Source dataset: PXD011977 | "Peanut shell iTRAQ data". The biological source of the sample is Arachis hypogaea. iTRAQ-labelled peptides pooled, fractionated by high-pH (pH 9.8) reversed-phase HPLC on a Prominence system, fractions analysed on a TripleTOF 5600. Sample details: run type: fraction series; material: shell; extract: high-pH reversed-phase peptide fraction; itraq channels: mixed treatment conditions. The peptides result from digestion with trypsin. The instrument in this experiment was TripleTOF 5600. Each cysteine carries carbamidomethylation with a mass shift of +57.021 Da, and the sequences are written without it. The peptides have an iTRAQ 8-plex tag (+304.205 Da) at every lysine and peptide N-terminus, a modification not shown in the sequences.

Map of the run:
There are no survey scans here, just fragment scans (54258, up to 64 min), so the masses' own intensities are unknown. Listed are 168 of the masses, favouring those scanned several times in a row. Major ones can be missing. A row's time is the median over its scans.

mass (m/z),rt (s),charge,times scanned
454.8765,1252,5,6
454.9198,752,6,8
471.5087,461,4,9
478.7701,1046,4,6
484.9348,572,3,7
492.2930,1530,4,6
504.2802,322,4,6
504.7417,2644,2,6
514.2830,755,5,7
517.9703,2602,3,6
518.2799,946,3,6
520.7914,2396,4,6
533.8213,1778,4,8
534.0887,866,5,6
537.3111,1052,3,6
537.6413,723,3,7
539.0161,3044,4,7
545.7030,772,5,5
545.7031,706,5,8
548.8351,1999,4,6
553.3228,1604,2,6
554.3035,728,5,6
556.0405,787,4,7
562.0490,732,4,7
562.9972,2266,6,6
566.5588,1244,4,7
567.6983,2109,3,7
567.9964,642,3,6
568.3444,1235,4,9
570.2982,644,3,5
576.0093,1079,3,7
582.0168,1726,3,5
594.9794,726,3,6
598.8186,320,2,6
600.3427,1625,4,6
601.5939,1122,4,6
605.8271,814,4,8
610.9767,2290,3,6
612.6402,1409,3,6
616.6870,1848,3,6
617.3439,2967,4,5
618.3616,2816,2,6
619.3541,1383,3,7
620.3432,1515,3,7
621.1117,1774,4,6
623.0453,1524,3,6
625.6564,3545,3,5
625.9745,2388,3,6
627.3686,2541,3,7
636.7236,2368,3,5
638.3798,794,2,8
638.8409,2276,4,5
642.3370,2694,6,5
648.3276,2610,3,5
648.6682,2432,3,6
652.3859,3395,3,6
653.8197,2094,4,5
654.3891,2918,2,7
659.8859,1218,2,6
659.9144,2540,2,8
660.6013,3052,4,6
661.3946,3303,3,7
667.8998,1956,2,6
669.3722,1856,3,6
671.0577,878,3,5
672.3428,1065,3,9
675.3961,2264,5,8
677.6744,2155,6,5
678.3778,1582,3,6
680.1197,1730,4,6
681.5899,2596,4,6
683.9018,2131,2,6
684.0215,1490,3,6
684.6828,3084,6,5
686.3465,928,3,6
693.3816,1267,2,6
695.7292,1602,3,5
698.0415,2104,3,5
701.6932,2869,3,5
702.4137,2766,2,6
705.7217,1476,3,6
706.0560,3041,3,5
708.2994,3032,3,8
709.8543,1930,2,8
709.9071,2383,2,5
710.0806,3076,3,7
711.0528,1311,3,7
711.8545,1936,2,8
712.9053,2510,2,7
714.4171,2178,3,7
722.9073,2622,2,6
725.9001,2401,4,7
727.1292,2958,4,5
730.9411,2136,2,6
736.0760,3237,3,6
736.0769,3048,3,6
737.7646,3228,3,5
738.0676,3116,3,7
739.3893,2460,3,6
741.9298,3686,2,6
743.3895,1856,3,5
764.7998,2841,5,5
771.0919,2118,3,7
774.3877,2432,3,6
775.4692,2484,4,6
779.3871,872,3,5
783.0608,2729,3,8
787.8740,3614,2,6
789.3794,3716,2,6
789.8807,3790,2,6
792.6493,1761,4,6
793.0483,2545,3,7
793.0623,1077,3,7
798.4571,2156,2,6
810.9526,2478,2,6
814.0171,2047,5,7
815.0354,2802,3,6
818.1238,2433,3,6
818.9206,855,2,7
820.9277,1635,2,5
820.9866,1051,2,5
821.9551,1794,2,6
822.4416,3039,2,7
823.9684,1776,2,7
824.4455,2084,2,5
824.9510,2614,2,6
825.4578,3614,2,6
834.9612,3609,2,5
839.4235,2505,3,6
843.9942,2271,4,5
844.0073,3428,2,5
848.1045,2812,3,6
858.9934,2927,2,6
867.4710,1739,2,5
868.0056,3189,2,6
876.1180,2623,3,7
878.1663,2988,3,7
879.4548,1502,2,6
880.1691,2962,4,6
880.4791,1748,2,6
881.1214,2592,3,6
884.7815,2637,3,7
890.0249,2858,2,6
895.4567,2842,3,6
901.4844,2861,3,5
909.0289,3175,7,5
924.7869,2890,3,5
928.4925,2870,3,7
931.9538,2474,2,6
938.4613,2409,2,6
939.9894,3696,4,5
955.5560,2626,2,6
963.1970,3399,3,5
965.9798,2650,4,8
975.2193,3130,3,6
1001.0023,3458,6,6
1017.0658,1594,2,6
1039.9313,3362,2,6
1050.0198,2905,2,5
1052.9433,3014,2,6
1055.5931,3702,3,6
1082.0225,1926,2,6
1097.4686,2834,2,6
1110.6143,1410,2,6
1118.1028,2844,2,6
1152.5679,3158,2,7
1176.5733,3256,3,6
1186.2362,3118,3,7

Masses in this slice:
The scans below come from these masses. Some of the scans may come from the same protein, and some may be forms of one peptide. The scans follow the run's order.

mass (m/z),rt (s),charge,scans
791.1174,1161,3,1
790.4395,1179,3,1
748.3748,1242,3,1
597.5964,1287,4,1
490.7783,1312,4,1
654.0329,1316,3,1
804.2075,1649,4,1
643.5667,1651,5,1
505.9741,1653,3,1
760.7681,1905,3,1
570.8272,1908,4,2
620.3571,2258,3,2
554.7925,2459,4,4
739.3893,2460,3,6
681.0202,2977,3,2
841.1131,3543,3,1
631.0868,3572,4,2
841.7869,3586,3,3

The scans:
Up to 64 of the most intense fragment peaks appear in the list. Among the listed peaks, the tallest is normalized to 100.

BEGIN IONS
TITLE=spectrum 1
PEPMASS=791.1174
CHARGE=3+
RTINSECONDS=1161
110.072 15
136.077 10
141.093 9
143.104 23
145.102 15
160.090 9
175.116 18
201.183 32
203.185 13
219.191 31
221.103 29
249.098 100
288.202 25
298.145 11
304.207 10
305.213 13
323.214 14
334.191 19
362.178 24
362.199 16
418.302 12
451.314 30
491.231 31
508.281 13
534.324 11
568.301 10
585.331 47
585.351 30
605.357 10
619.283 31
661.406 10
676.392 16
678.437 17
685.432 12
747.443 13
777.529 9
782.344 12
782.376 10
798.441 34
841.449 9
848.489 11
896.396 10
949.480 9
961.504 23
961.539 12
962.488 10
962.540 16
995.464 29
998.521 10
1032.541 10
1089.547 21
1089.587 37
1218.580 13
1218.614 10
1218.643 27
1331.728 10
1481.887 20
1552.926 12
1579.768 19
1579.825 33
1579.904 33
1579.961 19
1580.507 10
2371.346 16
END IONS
Sequences that fit:
1. ASAAAATTTQVDEAVQVK with an M+2 precursor (0.75)
2. something else (0.25)
Identified fragments: 451.314: y1 +K, 678.437: y3 +QV, 777.529: y4 +V, 534.324: b3 +ASA, 605.357: b4 +A, 676.392: b5 +A, 747.443: b6 +A, 848.489: b7 +T, 661.406: y3-NH3, 305.213: cleaved tag

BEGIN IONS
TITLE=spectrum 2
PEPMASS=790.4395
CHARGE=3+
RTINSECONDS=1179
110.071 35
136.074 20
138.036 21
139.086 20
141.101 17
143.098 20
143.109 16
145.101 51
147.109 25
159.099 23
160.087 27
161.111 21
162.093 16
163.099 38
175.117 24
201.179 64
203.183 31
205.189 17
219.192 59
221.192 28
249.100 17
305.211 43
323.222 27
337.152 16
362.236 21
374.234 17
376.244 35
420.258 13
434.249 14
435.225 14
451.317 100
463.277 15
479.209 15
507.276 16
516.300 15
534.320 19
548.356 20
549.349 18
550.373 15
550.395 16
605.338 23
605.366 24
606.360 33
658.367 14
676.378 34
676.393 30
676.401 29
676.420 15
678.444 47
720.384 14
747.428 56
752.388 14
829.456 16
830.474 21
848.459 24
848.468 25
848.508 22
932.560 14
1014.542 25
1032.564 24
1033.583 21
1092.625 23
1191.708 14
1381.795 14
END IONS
Sequences that fit:
1. ASAAAATTTQVDEAVQVK (0.99)
Identified fragments: 451.317: y1 +K, 550.395: y2 +V, 678.444: y3 +Q, 1092.625: y7, 1191.708: y8 +V, 376.244: b1 +A, 463.277: b2 +S, 534.320: b3 +A, 605.366: b4 +A, 676.393: b5 +A, 747.428: b6 +A, 848.468: b7 +T, 516.300: b3-H2O, 830.474: b7-H2O, 1032.564: b9-H2O, 305.211: cleaved tag

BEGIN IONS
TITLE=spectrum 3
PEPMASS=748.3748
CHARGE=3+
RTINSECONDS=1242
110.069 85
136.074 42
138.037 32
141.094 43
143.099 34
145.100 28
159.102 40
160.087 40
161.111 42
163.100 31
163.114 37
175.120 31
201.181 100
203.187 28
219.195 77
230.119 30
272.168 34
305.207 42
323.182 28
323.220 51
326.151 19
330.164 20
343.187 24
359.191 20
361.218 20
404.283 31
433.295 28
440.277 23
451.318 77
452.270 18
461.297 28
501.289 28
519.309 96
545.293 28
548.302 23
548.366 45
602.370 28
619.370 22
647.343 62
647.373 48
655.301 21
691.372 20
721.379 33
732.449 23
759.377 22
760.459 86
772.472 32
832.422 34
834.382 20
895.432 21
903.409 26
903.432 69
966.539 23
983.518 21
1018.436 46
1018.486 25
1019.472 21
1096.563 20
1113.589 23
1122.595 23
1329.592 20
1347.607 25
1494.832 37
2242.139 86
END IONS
Sequences that fit: unknown

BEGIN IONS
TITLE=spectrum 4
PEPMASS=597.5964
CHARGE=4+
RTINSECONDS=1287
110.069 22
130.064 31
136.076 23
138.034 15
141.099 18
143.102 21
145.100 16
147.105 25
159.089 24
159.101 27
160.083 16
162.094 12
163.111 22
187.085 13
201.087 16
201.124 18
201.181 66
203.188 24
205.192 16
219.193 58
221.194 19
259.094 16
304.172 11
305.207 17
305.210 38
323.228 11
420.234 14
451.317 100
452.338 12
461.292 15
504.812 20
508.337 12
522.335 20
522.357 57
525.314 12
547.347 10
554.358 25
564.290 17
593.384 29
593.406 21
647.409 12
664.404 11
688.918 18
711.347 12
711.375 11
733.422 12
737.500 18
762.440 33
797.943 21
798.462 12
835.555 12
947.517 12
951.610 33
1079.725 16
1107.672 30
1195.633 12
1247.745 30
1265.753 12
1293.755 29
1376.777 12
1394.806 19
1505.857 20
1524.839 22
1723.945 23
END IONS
Sequences that fit:
1. KVDGVWTEAEAAAK (0.99)
Identified fragments: 451.317: y1 +K, 522.357: y2 +A, 593.384: y3 +A, 737.500: b1 +K, 951.610: b3 +VD, 504.812: b4^2 +G, 1107.672: b5 +V, 554.358: b5^2, 1293.755: b6 +W, 1394.806: b7 +T, 762.440: b8^2 +E, 797.943: b9^2 +A, 1723.945: b10 +E, 647.409: y4-NH3, 1376.777: b7-H2O, 688.918: b7-H2O^2, 1505.857: b8-H2O, 159.089: imm. W, 305.210: cleaved tag

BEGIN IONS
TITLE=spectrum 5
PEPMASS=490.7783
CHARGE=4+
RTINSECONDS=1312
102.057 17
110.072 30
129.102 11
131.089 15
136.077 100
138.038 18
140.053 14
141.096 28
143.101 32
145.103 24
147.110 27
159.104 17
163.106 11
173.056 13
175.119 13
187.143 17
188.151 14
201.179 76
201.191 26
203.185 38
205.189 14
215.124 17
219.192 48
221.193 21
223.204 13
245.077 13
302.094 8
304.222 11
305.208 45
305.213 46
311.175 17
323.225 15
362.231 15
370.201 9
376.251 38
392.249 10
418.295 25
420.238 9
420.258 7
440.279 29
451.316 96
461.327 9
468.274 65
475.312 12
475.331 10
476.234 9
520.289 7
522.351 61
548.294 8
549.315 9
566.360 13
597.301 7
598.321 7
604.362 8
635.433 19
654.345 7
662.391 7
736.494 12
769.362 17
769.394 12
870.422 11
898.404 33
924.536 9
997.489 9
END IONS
Sequences that fit:
1. YEGDEVNLTLAK (0.99)
Identified fragments: 451.316: y1 +K, 522.351: y2 +A, 635.433: y3 +L, 736.494: y4 +T, 468.274: b1 +Y, 654.345: b3 +EG, 769.362: b4 +D, 898.404: b5 +E, 997.489: b6 +V, 440.279: a1, 136.077: imm. Y, 305.213: cleaved tag

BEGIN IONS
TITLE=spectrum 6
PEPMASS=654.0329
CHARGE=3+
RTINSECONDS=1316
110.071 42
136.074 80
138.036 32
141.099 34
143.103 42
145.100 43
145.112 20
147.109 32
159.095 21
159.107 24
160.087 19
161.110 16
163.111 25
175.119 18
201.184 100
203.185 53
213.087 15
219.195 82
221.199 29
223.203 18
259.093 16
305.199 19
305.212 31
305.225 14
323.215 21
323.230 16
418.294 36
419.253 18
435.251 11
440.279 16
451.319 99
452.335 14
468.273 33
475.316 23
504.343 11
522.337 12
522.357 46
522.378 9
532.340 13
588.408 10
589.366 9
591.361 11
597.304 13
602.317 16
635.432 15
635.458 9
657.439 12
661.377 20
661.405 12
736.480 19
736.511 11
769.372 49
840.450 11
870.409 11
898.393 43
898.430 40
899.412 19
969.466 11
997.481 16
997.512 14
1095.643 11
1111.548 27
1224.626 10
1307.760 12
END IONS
The same neutral mass as scan 5, at another charge and at about the same time. Shared peaks include scan 5's b1, b4, b5, b6, y1, y2, y3 and y4.
Sequences that fit:
1. YEGDEVNLTLAK (0.99)
Identified fragments: 451.319: y1 +K, 522.357: y2 +A, 635.432: y3 +L, 736.480: y4 +T, 468.273: b1 +Y, 769.372: b4 +EGD, 898.393: b5 +E, 997.481: b6 +V, 1224.626: b8 +NL, 504.343: y2-H2O, 440.279: a1, 136.074: imm. Y, 305.212: cleaved tag

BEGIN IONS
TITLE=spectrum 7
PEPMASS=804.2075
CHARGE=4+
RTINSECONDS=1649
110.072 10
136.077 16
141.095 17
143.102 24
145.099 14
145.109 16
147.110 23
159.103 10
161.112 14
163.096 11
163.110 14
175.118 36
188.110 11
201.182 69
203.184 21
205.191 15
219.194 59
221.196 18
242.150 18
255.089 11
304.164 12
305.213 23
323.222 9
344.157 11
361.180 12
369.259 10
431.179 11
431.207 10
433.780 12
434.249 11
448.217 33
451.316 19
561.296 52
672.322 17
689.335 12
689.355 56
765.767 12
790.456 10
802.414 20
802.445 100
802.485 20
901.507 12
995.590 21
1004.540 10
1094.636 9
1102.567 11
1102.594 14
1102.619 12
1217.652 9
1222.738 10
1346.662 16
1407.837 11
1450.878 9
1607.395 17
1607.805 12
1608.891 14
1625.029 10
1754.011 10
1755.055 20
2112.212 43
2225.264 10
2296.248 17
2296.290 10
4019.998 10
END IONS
Sequences that fit:
1. KEEVKVEIEDNSVLQISGER (0.99)
Identified fragments: 175.118: y1 +R, 304.164: y2 +E, 361.180: y3 +G, 448.217: y4 +S, 561.296: y5 +I, 689.355: y6 +Q, 802.445: y7 +L, 901.507: y8 +V, 1102.594: y10 +NS, 1346.662: y12 +ED, 369.259: b1^2 +K, 433.780: b2^2 +E, 995.590: b3 +E, 1755.055: b7, 2112.212: b10 +IED, 344.157: y3-NH3, 672.322: y6-NH3, 2296.290: b12-NH3, 1607.395: p^2, 242.150: LQ internal, 790.456: EEVK internal, 305.213: cleaved tag

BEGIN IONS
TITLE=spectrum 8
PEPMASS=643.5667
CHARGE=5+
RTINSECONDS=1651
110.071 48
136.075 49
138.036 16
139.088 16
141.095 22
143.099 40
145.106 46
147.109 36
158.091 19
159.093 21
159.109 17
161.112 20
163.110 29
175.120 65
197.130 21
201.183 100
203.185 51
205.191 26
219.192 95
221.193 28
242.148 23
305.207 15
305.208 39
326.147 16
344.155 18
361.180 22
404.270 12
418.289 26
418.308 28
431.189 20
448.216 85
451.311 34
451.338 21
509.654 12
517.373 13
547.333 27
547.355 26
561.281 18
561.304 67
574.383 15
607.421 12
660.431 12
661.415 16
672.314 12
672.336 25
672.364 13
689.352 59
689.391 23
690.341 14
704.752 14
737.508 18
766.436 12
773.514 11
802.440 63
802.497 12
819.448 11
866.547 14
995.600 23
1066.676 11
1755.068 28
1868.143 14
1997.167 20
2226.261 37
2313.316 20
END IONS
Same neutral mass as scan 7, in a different charge state and at about the same time. Shared peaks include scan 7's b3, b7, y1, y3, y4, y5, y6 and y7.
Sequences that fit:
1. KEEVKVEIEDNSVLQISGER (0.99)
Identified fragments: 175.120: y1 +R, 361.180: y3 +GE, 448.216: y4 +S, 561.304: y5 +I, 689.352: y6 +Q, 802.440: y7 +L, 737.508: b1 +K, 866.547: b2 +E, 995.600: b3 +E, 509.654: b5^3 +VK, 1755.068: b7 +VE, 1868.143: b8 +I, 1997.167: b9 +E, 704.752: b10^3 +D, 2226.261: b11 +N, 2313.316: b12 +S, 158.091: y1-NH3, 344.155: y3-NH3, 431.189: y4-NH3, 672.336: y6-NH3, 661.415: EVK internal, 305.208: cleaved tag

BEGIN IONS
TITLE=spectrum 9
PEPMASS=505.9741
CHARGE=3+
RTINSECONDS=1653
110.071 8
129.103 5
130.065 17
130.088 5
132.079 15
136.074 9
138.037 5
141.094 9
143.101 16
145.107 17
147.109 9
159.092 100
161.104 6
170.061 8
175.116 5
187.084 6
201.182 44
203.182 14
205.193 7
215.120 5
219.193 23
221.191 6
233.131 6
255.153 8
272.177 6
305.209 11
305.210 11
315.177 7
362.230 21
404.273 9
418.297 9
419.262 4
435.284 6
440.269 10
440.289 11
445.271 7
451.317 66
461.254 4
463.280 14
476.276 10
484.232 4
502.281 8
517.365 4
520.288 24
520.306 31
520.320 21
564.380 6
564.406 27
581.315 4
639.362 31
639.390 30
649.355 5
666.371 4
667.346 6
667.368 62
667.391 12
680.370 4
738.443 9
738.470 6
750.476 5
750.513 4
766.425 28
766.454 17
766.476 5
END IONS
Sequences that fit:
1. GTGFVWLK (0.99)
Identified fragments: 451.317: y1 +K, 564.406: y2 +L, 750.476: y3 +W, 362.230: b1 +G, 463.280: b2 +T, 520.306: b3 +G, 667.368: b4 +F, 766.454: b5 +V, 445.271: b2-H2O, 649.355: b4-H2O, 435.284: a2, 738.443: a5, 159.092: imm. W, 305.210: cleaved tag

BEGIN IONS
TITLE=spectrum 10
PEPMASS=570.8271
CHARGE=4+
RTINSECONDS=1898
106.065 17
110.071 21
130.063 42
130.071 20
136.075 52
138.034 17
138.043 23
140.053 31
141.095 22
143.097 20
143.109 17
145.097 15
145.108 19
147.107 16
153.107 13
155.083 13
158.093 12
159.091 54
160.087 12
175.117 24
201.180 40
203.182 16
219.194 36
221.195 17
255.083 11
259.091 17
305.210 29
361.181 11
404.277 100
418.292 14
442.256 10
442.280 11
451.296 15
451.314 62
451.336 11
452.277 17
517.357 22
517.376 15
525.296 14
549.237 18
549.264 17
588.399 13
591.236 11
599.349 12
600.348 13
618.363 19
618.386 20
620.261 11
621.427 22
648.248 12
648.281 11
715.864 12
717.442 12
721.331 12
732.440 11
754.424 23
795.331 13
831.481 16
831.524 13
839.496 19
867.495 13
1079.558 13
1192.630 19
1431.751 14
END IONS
Sequences that fit:
1. VIAENLSEEEIQGLK (0.99)
Identified fragments: 451.314: y1 +K, 621.427: y3 +GL, 404.277: b1 +V, 517.357: b2 +I, 588.399: b3 +A, 717.442: b4 +E, 831.481: b5 +N, 732.440: y4-NH3, 305.210: cleaved tag

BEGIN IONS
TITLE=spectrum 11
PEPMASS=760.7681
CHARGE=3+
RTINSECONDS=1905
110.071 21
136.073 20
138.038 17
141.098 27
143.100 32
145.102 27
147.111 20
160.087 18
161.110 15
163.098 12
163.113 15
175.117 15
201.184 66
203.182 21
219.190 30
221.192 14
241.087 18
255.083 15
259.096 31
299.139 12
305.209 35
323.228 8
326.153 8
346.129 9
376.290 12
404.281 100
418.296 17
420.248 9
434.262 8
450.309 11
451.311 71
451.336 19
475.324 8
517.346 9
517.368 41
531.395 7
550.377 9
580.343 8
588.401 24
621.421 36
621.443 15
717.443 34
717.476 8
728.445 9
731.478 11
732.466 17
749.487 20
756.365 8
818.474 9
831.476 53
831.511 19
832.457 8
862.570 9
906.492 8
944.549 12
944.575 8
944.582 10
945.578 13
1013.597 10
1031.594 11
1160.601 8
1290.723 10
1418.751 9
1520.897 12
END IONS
Same neutral mass as scan 10, in a different charge state and at about the same time. Recurring here: scan 10's b1, b2, b3, b4, b5, y1 and y3.
Sequences that fit:
1. VIAENLSEEEIQGLK (0.99)
Identified fragments: 451.311: y1 +K, 621.421: y3 +GL, 749.487: y4 +Q, 862.570: y5 +I, 404.281: b1 +V, 517.368: b2 +I, 588.401: b3 +A, 717.443: b4 +E, 831.476: b5 +N, 944.575: b6 +L, 1031.594: b7 +S, 1418.751: b10 +EEE, 732.466: y4-NH3, 1013.597: b7-H2O, 376.290: a1

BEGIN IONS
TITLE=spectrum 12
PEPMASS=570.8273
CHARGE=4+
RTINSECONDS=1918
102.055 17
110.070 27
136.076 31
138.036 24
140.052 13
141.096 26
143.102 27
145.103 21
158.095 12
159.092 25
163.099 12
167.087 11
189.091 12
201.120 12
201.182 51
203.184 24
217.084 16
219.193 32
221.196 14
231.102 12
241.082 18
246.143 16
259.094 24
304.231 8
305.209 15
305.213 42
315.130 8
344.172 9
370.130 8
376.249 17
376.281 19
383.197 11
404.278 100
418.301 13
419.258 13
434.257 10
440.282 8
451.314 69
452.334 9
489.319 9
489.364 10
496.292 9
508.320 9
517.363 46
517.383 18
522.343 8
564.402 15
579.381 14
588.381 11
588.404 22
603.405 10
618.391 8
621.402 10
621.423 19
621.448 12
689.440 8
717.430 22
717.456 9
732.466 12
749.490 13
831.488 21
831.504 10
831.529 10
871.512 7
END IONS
The same precursor as scan 10 and at about the same time. Recurring here: scan 10's b1, b2, b3, b4, b5, y1 and y3.
Sequences that fit:
1. VIAENLSEEEIQGLK (0.99)
Identified fragments: 451.314: y1 +K, 564.402: y2 +L, 621.423: y3 +G, 749.490: y4 +Q, 404.278: b1 +V, 517.363: b2 +I, 588.404: b3 +A, 717.456: b4 +E, 831.488: b5 +N, 732.466: y4-NH3, 376.281: a1, 489.364: a2, 315.130: AEN internal, 102.055: imm. E, 305.213: cleaved tag

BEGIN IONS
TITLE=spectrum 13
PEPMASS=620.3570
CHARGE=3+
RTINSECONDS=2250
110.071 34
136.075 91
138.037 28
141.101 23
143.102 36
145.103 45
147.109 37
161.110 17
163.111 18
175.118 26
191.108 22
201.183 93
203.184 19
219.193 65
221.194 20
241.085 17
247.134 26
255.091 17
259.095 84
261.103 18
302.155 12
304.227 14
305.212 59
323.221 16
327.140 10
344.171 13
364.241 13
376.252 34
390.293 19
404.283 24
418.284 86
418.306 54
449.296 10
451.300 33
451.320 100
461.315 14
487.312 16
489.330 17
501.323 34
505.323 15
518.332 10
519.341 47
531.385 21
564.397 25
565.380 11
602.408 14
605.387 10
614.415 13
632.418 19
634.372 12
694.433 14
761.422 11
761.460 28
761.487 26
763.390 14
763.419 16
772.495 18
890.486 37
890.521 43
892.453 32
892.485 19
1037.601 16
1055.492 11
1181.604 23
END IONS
Sequences that fit:
1. ITIEEFEELK (0.99)
Identified fragments: 451.320: y1 +K, 564.397: y2 +L, 519.341: b2 +IT, 632.418: b3 +I, 761.460: b4 +E, 890.521: b5 +E, 1037.601: b6 +F, 501.323: b2-H2O, 614.415: b3-H2O, 390.293: a1, 305.212: cleaved tag

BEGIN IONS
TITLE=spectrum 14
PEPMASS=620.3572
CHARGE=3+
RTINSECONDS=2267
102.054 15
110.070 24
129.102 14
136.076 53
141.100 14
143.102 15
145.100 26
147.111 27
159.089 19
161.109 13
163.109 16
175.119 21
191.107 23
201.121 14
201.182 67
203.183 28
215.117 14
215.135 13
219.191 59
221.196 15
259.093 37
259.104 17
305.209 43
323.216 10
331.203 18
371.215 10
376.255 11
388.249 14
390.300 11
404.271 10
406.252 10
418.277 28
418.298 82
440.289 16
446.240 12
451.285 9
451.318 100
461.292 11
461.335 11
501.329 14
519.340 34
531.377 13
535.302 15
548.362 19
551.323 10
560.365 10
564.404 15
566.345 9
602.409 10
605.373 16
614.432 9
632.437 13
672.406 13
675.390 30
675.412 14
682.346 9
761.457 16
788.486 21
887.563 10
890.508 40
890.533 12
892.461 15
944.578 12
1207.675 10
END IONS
The same precursor as scan 13 and at about the same time. Recurring here: that scan's b2, b4, b5, y1 and y2.
Sequences that fit:
1. ITIEEFEELK (0.99)
Identified fragments: 451.318: y1 +K, 564.404: y2 +L, 418.298: b1 +I, 519.340: b2 +T, 632.437: b3 +I, 761.457: b4 +E, 890.508: b5 +E, 501.329: b2-H2O, 390.300: a1, 102.054: imm. E

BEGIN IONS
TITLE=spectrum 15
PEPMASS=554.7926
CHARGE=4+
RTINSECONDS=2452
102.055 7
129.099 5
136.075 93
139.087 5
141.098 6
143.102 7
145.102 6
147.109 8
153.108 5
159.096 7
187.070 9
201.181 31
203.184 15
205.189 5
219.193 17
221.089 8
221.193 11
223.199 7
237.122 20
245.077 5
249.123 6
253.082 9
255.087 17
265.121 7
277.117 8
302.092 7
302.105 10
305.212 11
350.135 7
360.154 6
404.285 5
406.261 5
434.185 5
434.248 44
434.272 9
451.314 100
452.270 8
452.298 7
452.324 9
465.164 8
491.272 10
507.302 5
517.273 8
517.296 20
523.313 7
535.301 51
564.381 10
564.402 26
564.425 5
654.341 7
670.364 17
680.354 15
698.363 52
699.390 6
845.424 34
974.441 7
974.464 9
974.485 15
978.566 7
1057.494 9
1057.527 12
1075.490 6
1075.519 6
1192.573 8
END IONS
Sequences that fit:
1. ETYFETYGEDLLK (0.99)
Identified fragments: 451.314: y1 +K, 564.402: y2 +L, 978.566: y6, 434.248: b1 +E, 535.301: b2 +T, 698.363: b3 +Y, 845.424: b4 +F, 974.485: b5 +E, 1075.519: b6 +T, 452.270: y5-H2O^2, 517.296: b2-H2O, 680.354: b3-H2O, 1057.527: b6-H2O, 406.261: a1, 507.302: a2, 670.364: a3, 187.070: GE internal, 221.089: YG internal, 245.077: ED internal, 249.123: FE-CO internal, 277.117: FE internal, 350.135: YGE internal, 102.055: imm. E, 136.075: imm. Y, 305.212: cleaved tag

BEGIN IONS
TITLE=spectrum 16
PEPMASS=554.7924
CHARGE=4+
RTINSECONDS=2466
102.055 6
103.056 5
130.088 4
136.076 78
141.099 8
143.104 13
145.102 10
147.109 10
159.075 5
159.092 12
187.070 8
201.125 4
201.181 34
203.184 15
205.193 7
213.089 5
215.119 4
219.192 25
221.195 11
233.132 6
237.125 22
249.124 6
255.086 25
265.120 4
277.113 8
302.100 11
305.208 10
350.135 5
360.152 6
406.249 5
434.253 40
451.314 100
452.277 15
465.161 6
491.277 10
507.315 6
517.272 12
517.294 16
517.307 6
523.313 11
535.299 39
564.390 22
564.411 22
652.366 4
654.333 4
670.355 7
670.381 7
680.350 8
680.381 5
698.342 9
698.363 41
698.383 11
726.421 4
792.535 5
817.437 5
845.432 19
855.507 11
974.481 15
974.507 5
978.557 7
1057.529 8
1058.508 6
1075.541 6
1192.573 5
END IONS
Same precursor as scan 15 and at about the same time. Shared peaks include that scan's b1, b2, b3, b4, b5, b6, y1 and y2.
Sequences that fit:
1. ETYFETYGEDLLK (0.99)
Identified fragments: 451.314: y1 +K, 564.411: y2 +L, 434.253: b1 +E, 535.299: b2 +T, 698.363: b3 +Y, 845.432: b4 +F, 974.481: b5 +E, 1075.541: b6 +T, 452.277: y5-H2O^2, 517.294: b2-H2O, 680.350: b3-H2O, 1057.529: b6-H2O, 507.315: a2, 670.381: a3, 817.437: a4, 159.075: GE-CO internal, 187.070: GE internal, 265.120: TY internal, 350.135: YGE internal, 465.161: YGED internal, 102.055: imm. E, 136.076: imm. Y

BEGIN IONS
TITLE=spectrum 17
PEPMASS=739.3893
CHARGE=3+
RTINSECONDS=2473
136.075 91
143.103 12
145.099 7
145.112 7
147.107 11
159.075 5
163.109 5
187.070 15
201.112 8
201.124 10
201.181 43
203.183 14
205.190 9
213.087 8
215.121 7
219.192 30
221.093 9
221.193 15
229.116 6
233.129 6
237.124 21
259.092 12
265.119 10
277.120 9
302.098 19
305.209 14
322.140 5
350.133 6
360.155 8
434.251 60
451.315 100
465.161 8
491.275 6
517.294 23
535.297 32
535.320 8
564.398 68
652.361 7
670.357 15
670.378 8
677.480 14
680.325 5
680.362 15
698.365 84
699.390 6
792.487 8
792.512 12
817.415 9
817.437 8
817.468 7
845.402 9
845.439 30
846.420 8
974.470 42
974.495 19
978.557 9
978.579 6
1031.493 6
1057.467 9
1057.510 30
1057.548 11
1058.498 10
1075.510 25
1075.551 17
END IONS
Same neutral mass as scan 15, at another charge and at about the same time. Shared peaks include scan 15's b2, b3, b4, b5, b6, y1, y2 and y6.
Sequences that fit:
1. ETYFETYGEDLLK (0.99)
Identified fragments: 451.315: y1 +K, 564.398: y2 +L, 677.480: y3 +L, 792.512: y4 +D, 978.579: y6 +GE, 434.251: b1 +E, 535.297: b2 +T, 698.365: b3 +Y, 845.439: b4 +F, 974.470: b5 +E, 1075.510: b6 +T, 517.294: b2-H2O, 680.362: b3-H2O, 1057.510: b6-H2O, 670.378: a3, 817.437: a4, 159.075: GE-CO internal, 187.070: GE internal, 229.116: DL internal, 237.124: TY-CO internal, 265.119: TY internal, 302.098: GED internal, 322.140: TYG internal, 350.133: YGE internal, 465.161: YGED internal, 136.075: imm. Y, 305.209: cleaved tag

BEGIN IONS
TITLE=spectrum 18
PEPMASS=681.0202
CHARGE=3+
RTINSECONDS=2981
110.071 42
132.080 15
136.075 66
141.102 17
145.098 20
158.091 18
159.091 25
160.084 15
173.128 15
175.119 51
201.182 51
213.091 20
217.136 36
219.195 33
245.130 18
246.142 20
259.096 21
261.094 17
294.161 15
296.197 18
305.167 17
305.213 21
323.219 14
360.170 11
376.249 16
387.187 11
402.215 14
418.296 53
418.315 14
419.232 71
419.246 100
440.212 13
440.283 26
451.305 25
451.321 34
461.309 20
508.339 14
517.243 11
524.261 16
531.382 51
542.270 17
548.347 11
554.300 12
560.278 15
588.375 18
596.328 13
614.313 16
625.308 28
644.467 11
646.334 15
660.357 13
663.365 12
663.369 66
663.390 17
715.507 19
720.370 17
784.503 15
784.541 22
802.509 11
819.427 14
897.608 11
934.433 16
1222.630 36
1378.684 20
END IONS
Sequences that fit:
1. RSDPFSLDVWDPFR (0.99)
Identified fragments: 175.119: y1 +R, 419.246: y3 +PF, 819.427: y6 +VWD, 934.433: y7 +D, 524.261: y8^2 +L, 1378.684: y11 +PFS, 461.309: b1 +R, 548.347: b2 +S, 663.369: b3 +D, 554.300: b7^2, 1222.630: b8 +D, 158.091: y1-NH3, 305.167: y2-NH3, 402.215: y3-NH3, 517.243: y4-NH3, 646.334: b3-NH3, 159.091: imm. W, 305.213: cleaved tag

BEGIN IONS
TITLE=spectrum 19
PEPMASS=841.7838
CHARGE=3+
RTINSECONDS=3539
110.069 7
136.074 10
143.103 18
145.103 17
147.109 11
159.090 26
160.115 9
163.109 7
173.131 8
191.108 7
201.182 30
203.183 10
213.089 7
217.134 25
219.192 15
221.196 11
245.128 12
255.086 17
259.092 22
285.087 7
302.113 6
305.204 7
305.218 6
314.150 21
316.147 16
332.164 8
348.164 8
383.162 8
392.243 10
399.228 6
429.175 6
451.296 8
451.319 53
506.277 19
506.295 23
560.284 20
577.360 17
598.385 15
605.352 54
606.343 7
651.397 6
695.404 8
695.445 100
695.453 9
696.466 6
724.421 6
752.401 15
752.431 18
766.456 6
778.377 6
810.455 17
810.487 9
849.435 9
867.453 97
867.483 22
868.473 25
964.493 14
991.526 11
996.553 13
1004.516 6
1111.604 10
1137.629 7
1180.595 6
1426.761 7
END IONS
Sequences that fit:
1. SNVFDPFSLDVWDPFK with an M+2 precursor (0.99)
Identified fragments: 451.319: y1 +K, 598.385: y2 +F, 695.445: y3 +P, 810.455: y4 +D, 996.553: y5 +W, 392.243: b1 +S, 506.295: b2 +N, 605.352: b3 +V, 752.431: b4 +F, 867.453: b5 +D, 964.493: b6 +P, 849.435: b5-H2O, 1180.595: b8-H2O, 577.360: a3, 213.089: DP internal, 217.134: PF-CO internal, 245.128: PF internal, 302.113: WD internal, 159.090: imm. W

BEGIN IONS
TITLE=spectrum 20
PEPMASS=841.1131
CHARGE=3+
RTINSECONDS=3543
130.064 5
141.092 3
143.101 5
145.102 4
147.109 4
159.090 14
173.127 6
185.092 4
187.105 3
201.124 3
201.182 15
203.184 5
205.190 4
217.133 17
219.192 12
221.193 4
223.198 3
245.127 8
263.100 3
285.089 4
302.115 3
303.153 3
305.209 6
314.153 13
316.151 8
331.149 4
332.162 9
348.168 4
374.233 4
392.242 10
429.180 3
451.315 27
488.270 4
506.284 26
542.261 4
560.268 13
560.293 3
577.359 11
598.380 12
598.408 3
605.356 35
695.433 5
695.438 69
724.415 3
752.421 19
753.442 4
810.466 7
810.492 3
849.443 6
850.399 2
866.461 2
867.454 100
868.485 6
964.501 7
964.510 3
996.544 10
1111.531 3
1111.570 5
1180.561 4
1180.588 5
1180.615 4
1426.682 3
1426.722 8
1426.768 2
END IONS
Sequences that fit:
1. SNVFDPFSLDVWDPFK (0.99)
Identified fragments: 451.315: y1 +K, 598.380: y2 +F, 695.438: y3 +P, 810.466: y4 +D, 996.544: y5 +W, 392.242: b1 +S, 506.284: b2 +N, 605.356: b3 +V, 752.421: b4 +F, 867.454: b5 +D, 964.501: b6 +P, 1111.570: b7 +F, 1426.722: b10 +SLD, 488.270: b2-H2O, 849.443: b5-H2O, 1180.588: b8-H2O, 577.359: a3, 173.127: SL-CO internal, 201.124: SL internal, 217.133: PF-CO internal, 245.127: PF internal, 263.100: FD internal, 302.115: WD internal, 316.151: SLD internal, 332.162: PFS internal, 560.268: PFSLD internal, 159.090: imm. W

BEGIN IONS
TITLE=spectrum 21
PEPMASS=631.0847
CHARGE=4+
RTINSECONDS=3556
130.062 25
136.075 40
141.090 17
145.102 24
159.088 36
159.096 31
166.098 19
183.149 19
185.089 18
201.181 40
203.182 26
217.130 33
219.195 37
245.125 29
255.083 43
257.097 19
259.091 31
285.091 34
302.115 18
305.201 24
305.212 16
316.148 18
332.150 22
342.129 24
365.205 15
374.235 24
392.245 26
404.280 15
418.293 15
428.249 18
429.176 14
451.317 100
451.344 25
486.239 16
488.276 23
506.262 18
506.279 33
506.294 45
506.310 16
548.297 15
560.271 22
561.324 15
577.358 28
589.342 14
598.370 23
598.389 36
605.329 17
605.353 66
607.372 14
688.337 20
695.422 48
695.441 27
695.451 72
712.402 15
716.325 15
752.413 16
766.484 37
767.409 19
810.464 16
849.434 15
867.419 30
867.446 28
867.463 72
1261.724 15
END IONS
Same neutral mass as scan 20, at another charge and at about the same time. Recurring here: scan 20's b2, b3, b4, b5, y1, y2, y3 and y4.
Sequences that fit:
1. SNVFDPFSLDVWDPFK (0.99)
Identified fragments: 451.317: y1 +K, 598.389: y2 +F, 695.441: y3 +P, 810.464: y4 +D, 392.245: b1 +S, 506.294: b2 +N, 605.353: b3 +V, 752.413: b4 +F, 867.446: b5 +D, 488.276: b2-H2O, 849.434: b5-H2O, 577.358: a3, 316.148: SLD internal, 560.271: PFSLD internal, 305.212: cleaved tag

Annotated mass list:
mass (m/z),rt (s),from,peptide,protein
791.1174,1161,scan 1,ASAAAATTTQVDEAVQVK with an M+2 precursor (uncertain),"DUF538 family protein (A0A445CN73), if the peptide is right"
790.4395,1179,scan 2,ASAAAATTTQVDEAVQVK,DUF538 family protein (A0A445CN73)
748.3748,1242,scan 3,unlabelled,-
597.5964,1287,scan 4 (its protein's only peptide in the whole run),KVDGVWTEAEAAAK,Tim44-like domain-containing protein (A0A445CPP9) (rests on one peptide)
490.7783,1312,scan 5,YEGDEVNLTLAK,Annexin (A0A445CDT0)
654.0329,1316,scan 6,YEGDEVNLTLAK,Annexin (A0A445CDT0)
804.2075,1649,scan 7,KEEVKVEIEDNSVLQISGER,SHSP domain-containing protein (A0A445DQZ1)
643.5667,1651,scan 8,KEEVKVEIEDNSVLQISGER,SHSP domain-containing protein (A0A445DQZ1)
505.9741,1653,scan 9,GTGFVWLK,DUF538 family protein (A0A445CN73)
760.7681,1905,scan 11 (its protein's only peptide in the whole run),VIAENLSEEEIQGLK,non-specific serine/threonine protein kinase (A0A444YF72) (rests on one peptide)
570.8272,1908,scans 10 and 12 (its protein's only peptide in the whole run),VIAENLSEEEIQGLK,non-specific serine/threonine protein kinase (A0A444YF72) (rests on one peptide)
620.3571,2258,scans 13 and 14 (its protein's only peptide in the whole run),ITIEEFEELK,Filament-like plant protein (A0A444YGD4) (rests on one peptide)
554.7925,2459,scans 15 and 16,ETYFETYGEDLLK,Annexin (A0A445CDT0)
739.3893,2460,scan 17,ETYFETYGEDLLK,Annexin (A0A445CDT0)
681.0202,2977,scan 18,RSDPFSLDVWDPFR,SHSP domain-containing protein (A0A445DQZ1)
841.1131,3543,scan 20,SNVFDPFSLDVWDPFK,a variant or close relative of SHSP domain-containing protein (A0A445DQZ1)
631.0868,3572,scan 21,SNVFDPFSLDVWDPFK,a variant or close relative of SHSP domain-containing protein (A0A445DQZ1)
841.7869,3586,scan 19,SNVFDPFSLDVWDPFK with an M+2 precursor,a variant or close relative of SHSP domain-containing protein (A0A445DQZ1)

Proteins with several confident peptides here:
- Scans 2 and 9: 2 peptides of DUF538 family protein (Ahy_A06g027303, A0A445CN73). These scans cover residues 52-59 and 151-168 of its 170 residues. Scan 1 may belong here too.
- Scans 5, 6, 15, 16 and 17: 2 peptides of Annexin (Ahy_A07g035392, A0A445CDT0). These scans cover residues 51-63 and 212-223 of its 370 residues.
- Scans 7, 8, 18, 19, 20 and 21: 3 peptides of SHSP domain-containing protein (Ahy_A03g011517, A0A445DQZ1) or of its close relatives.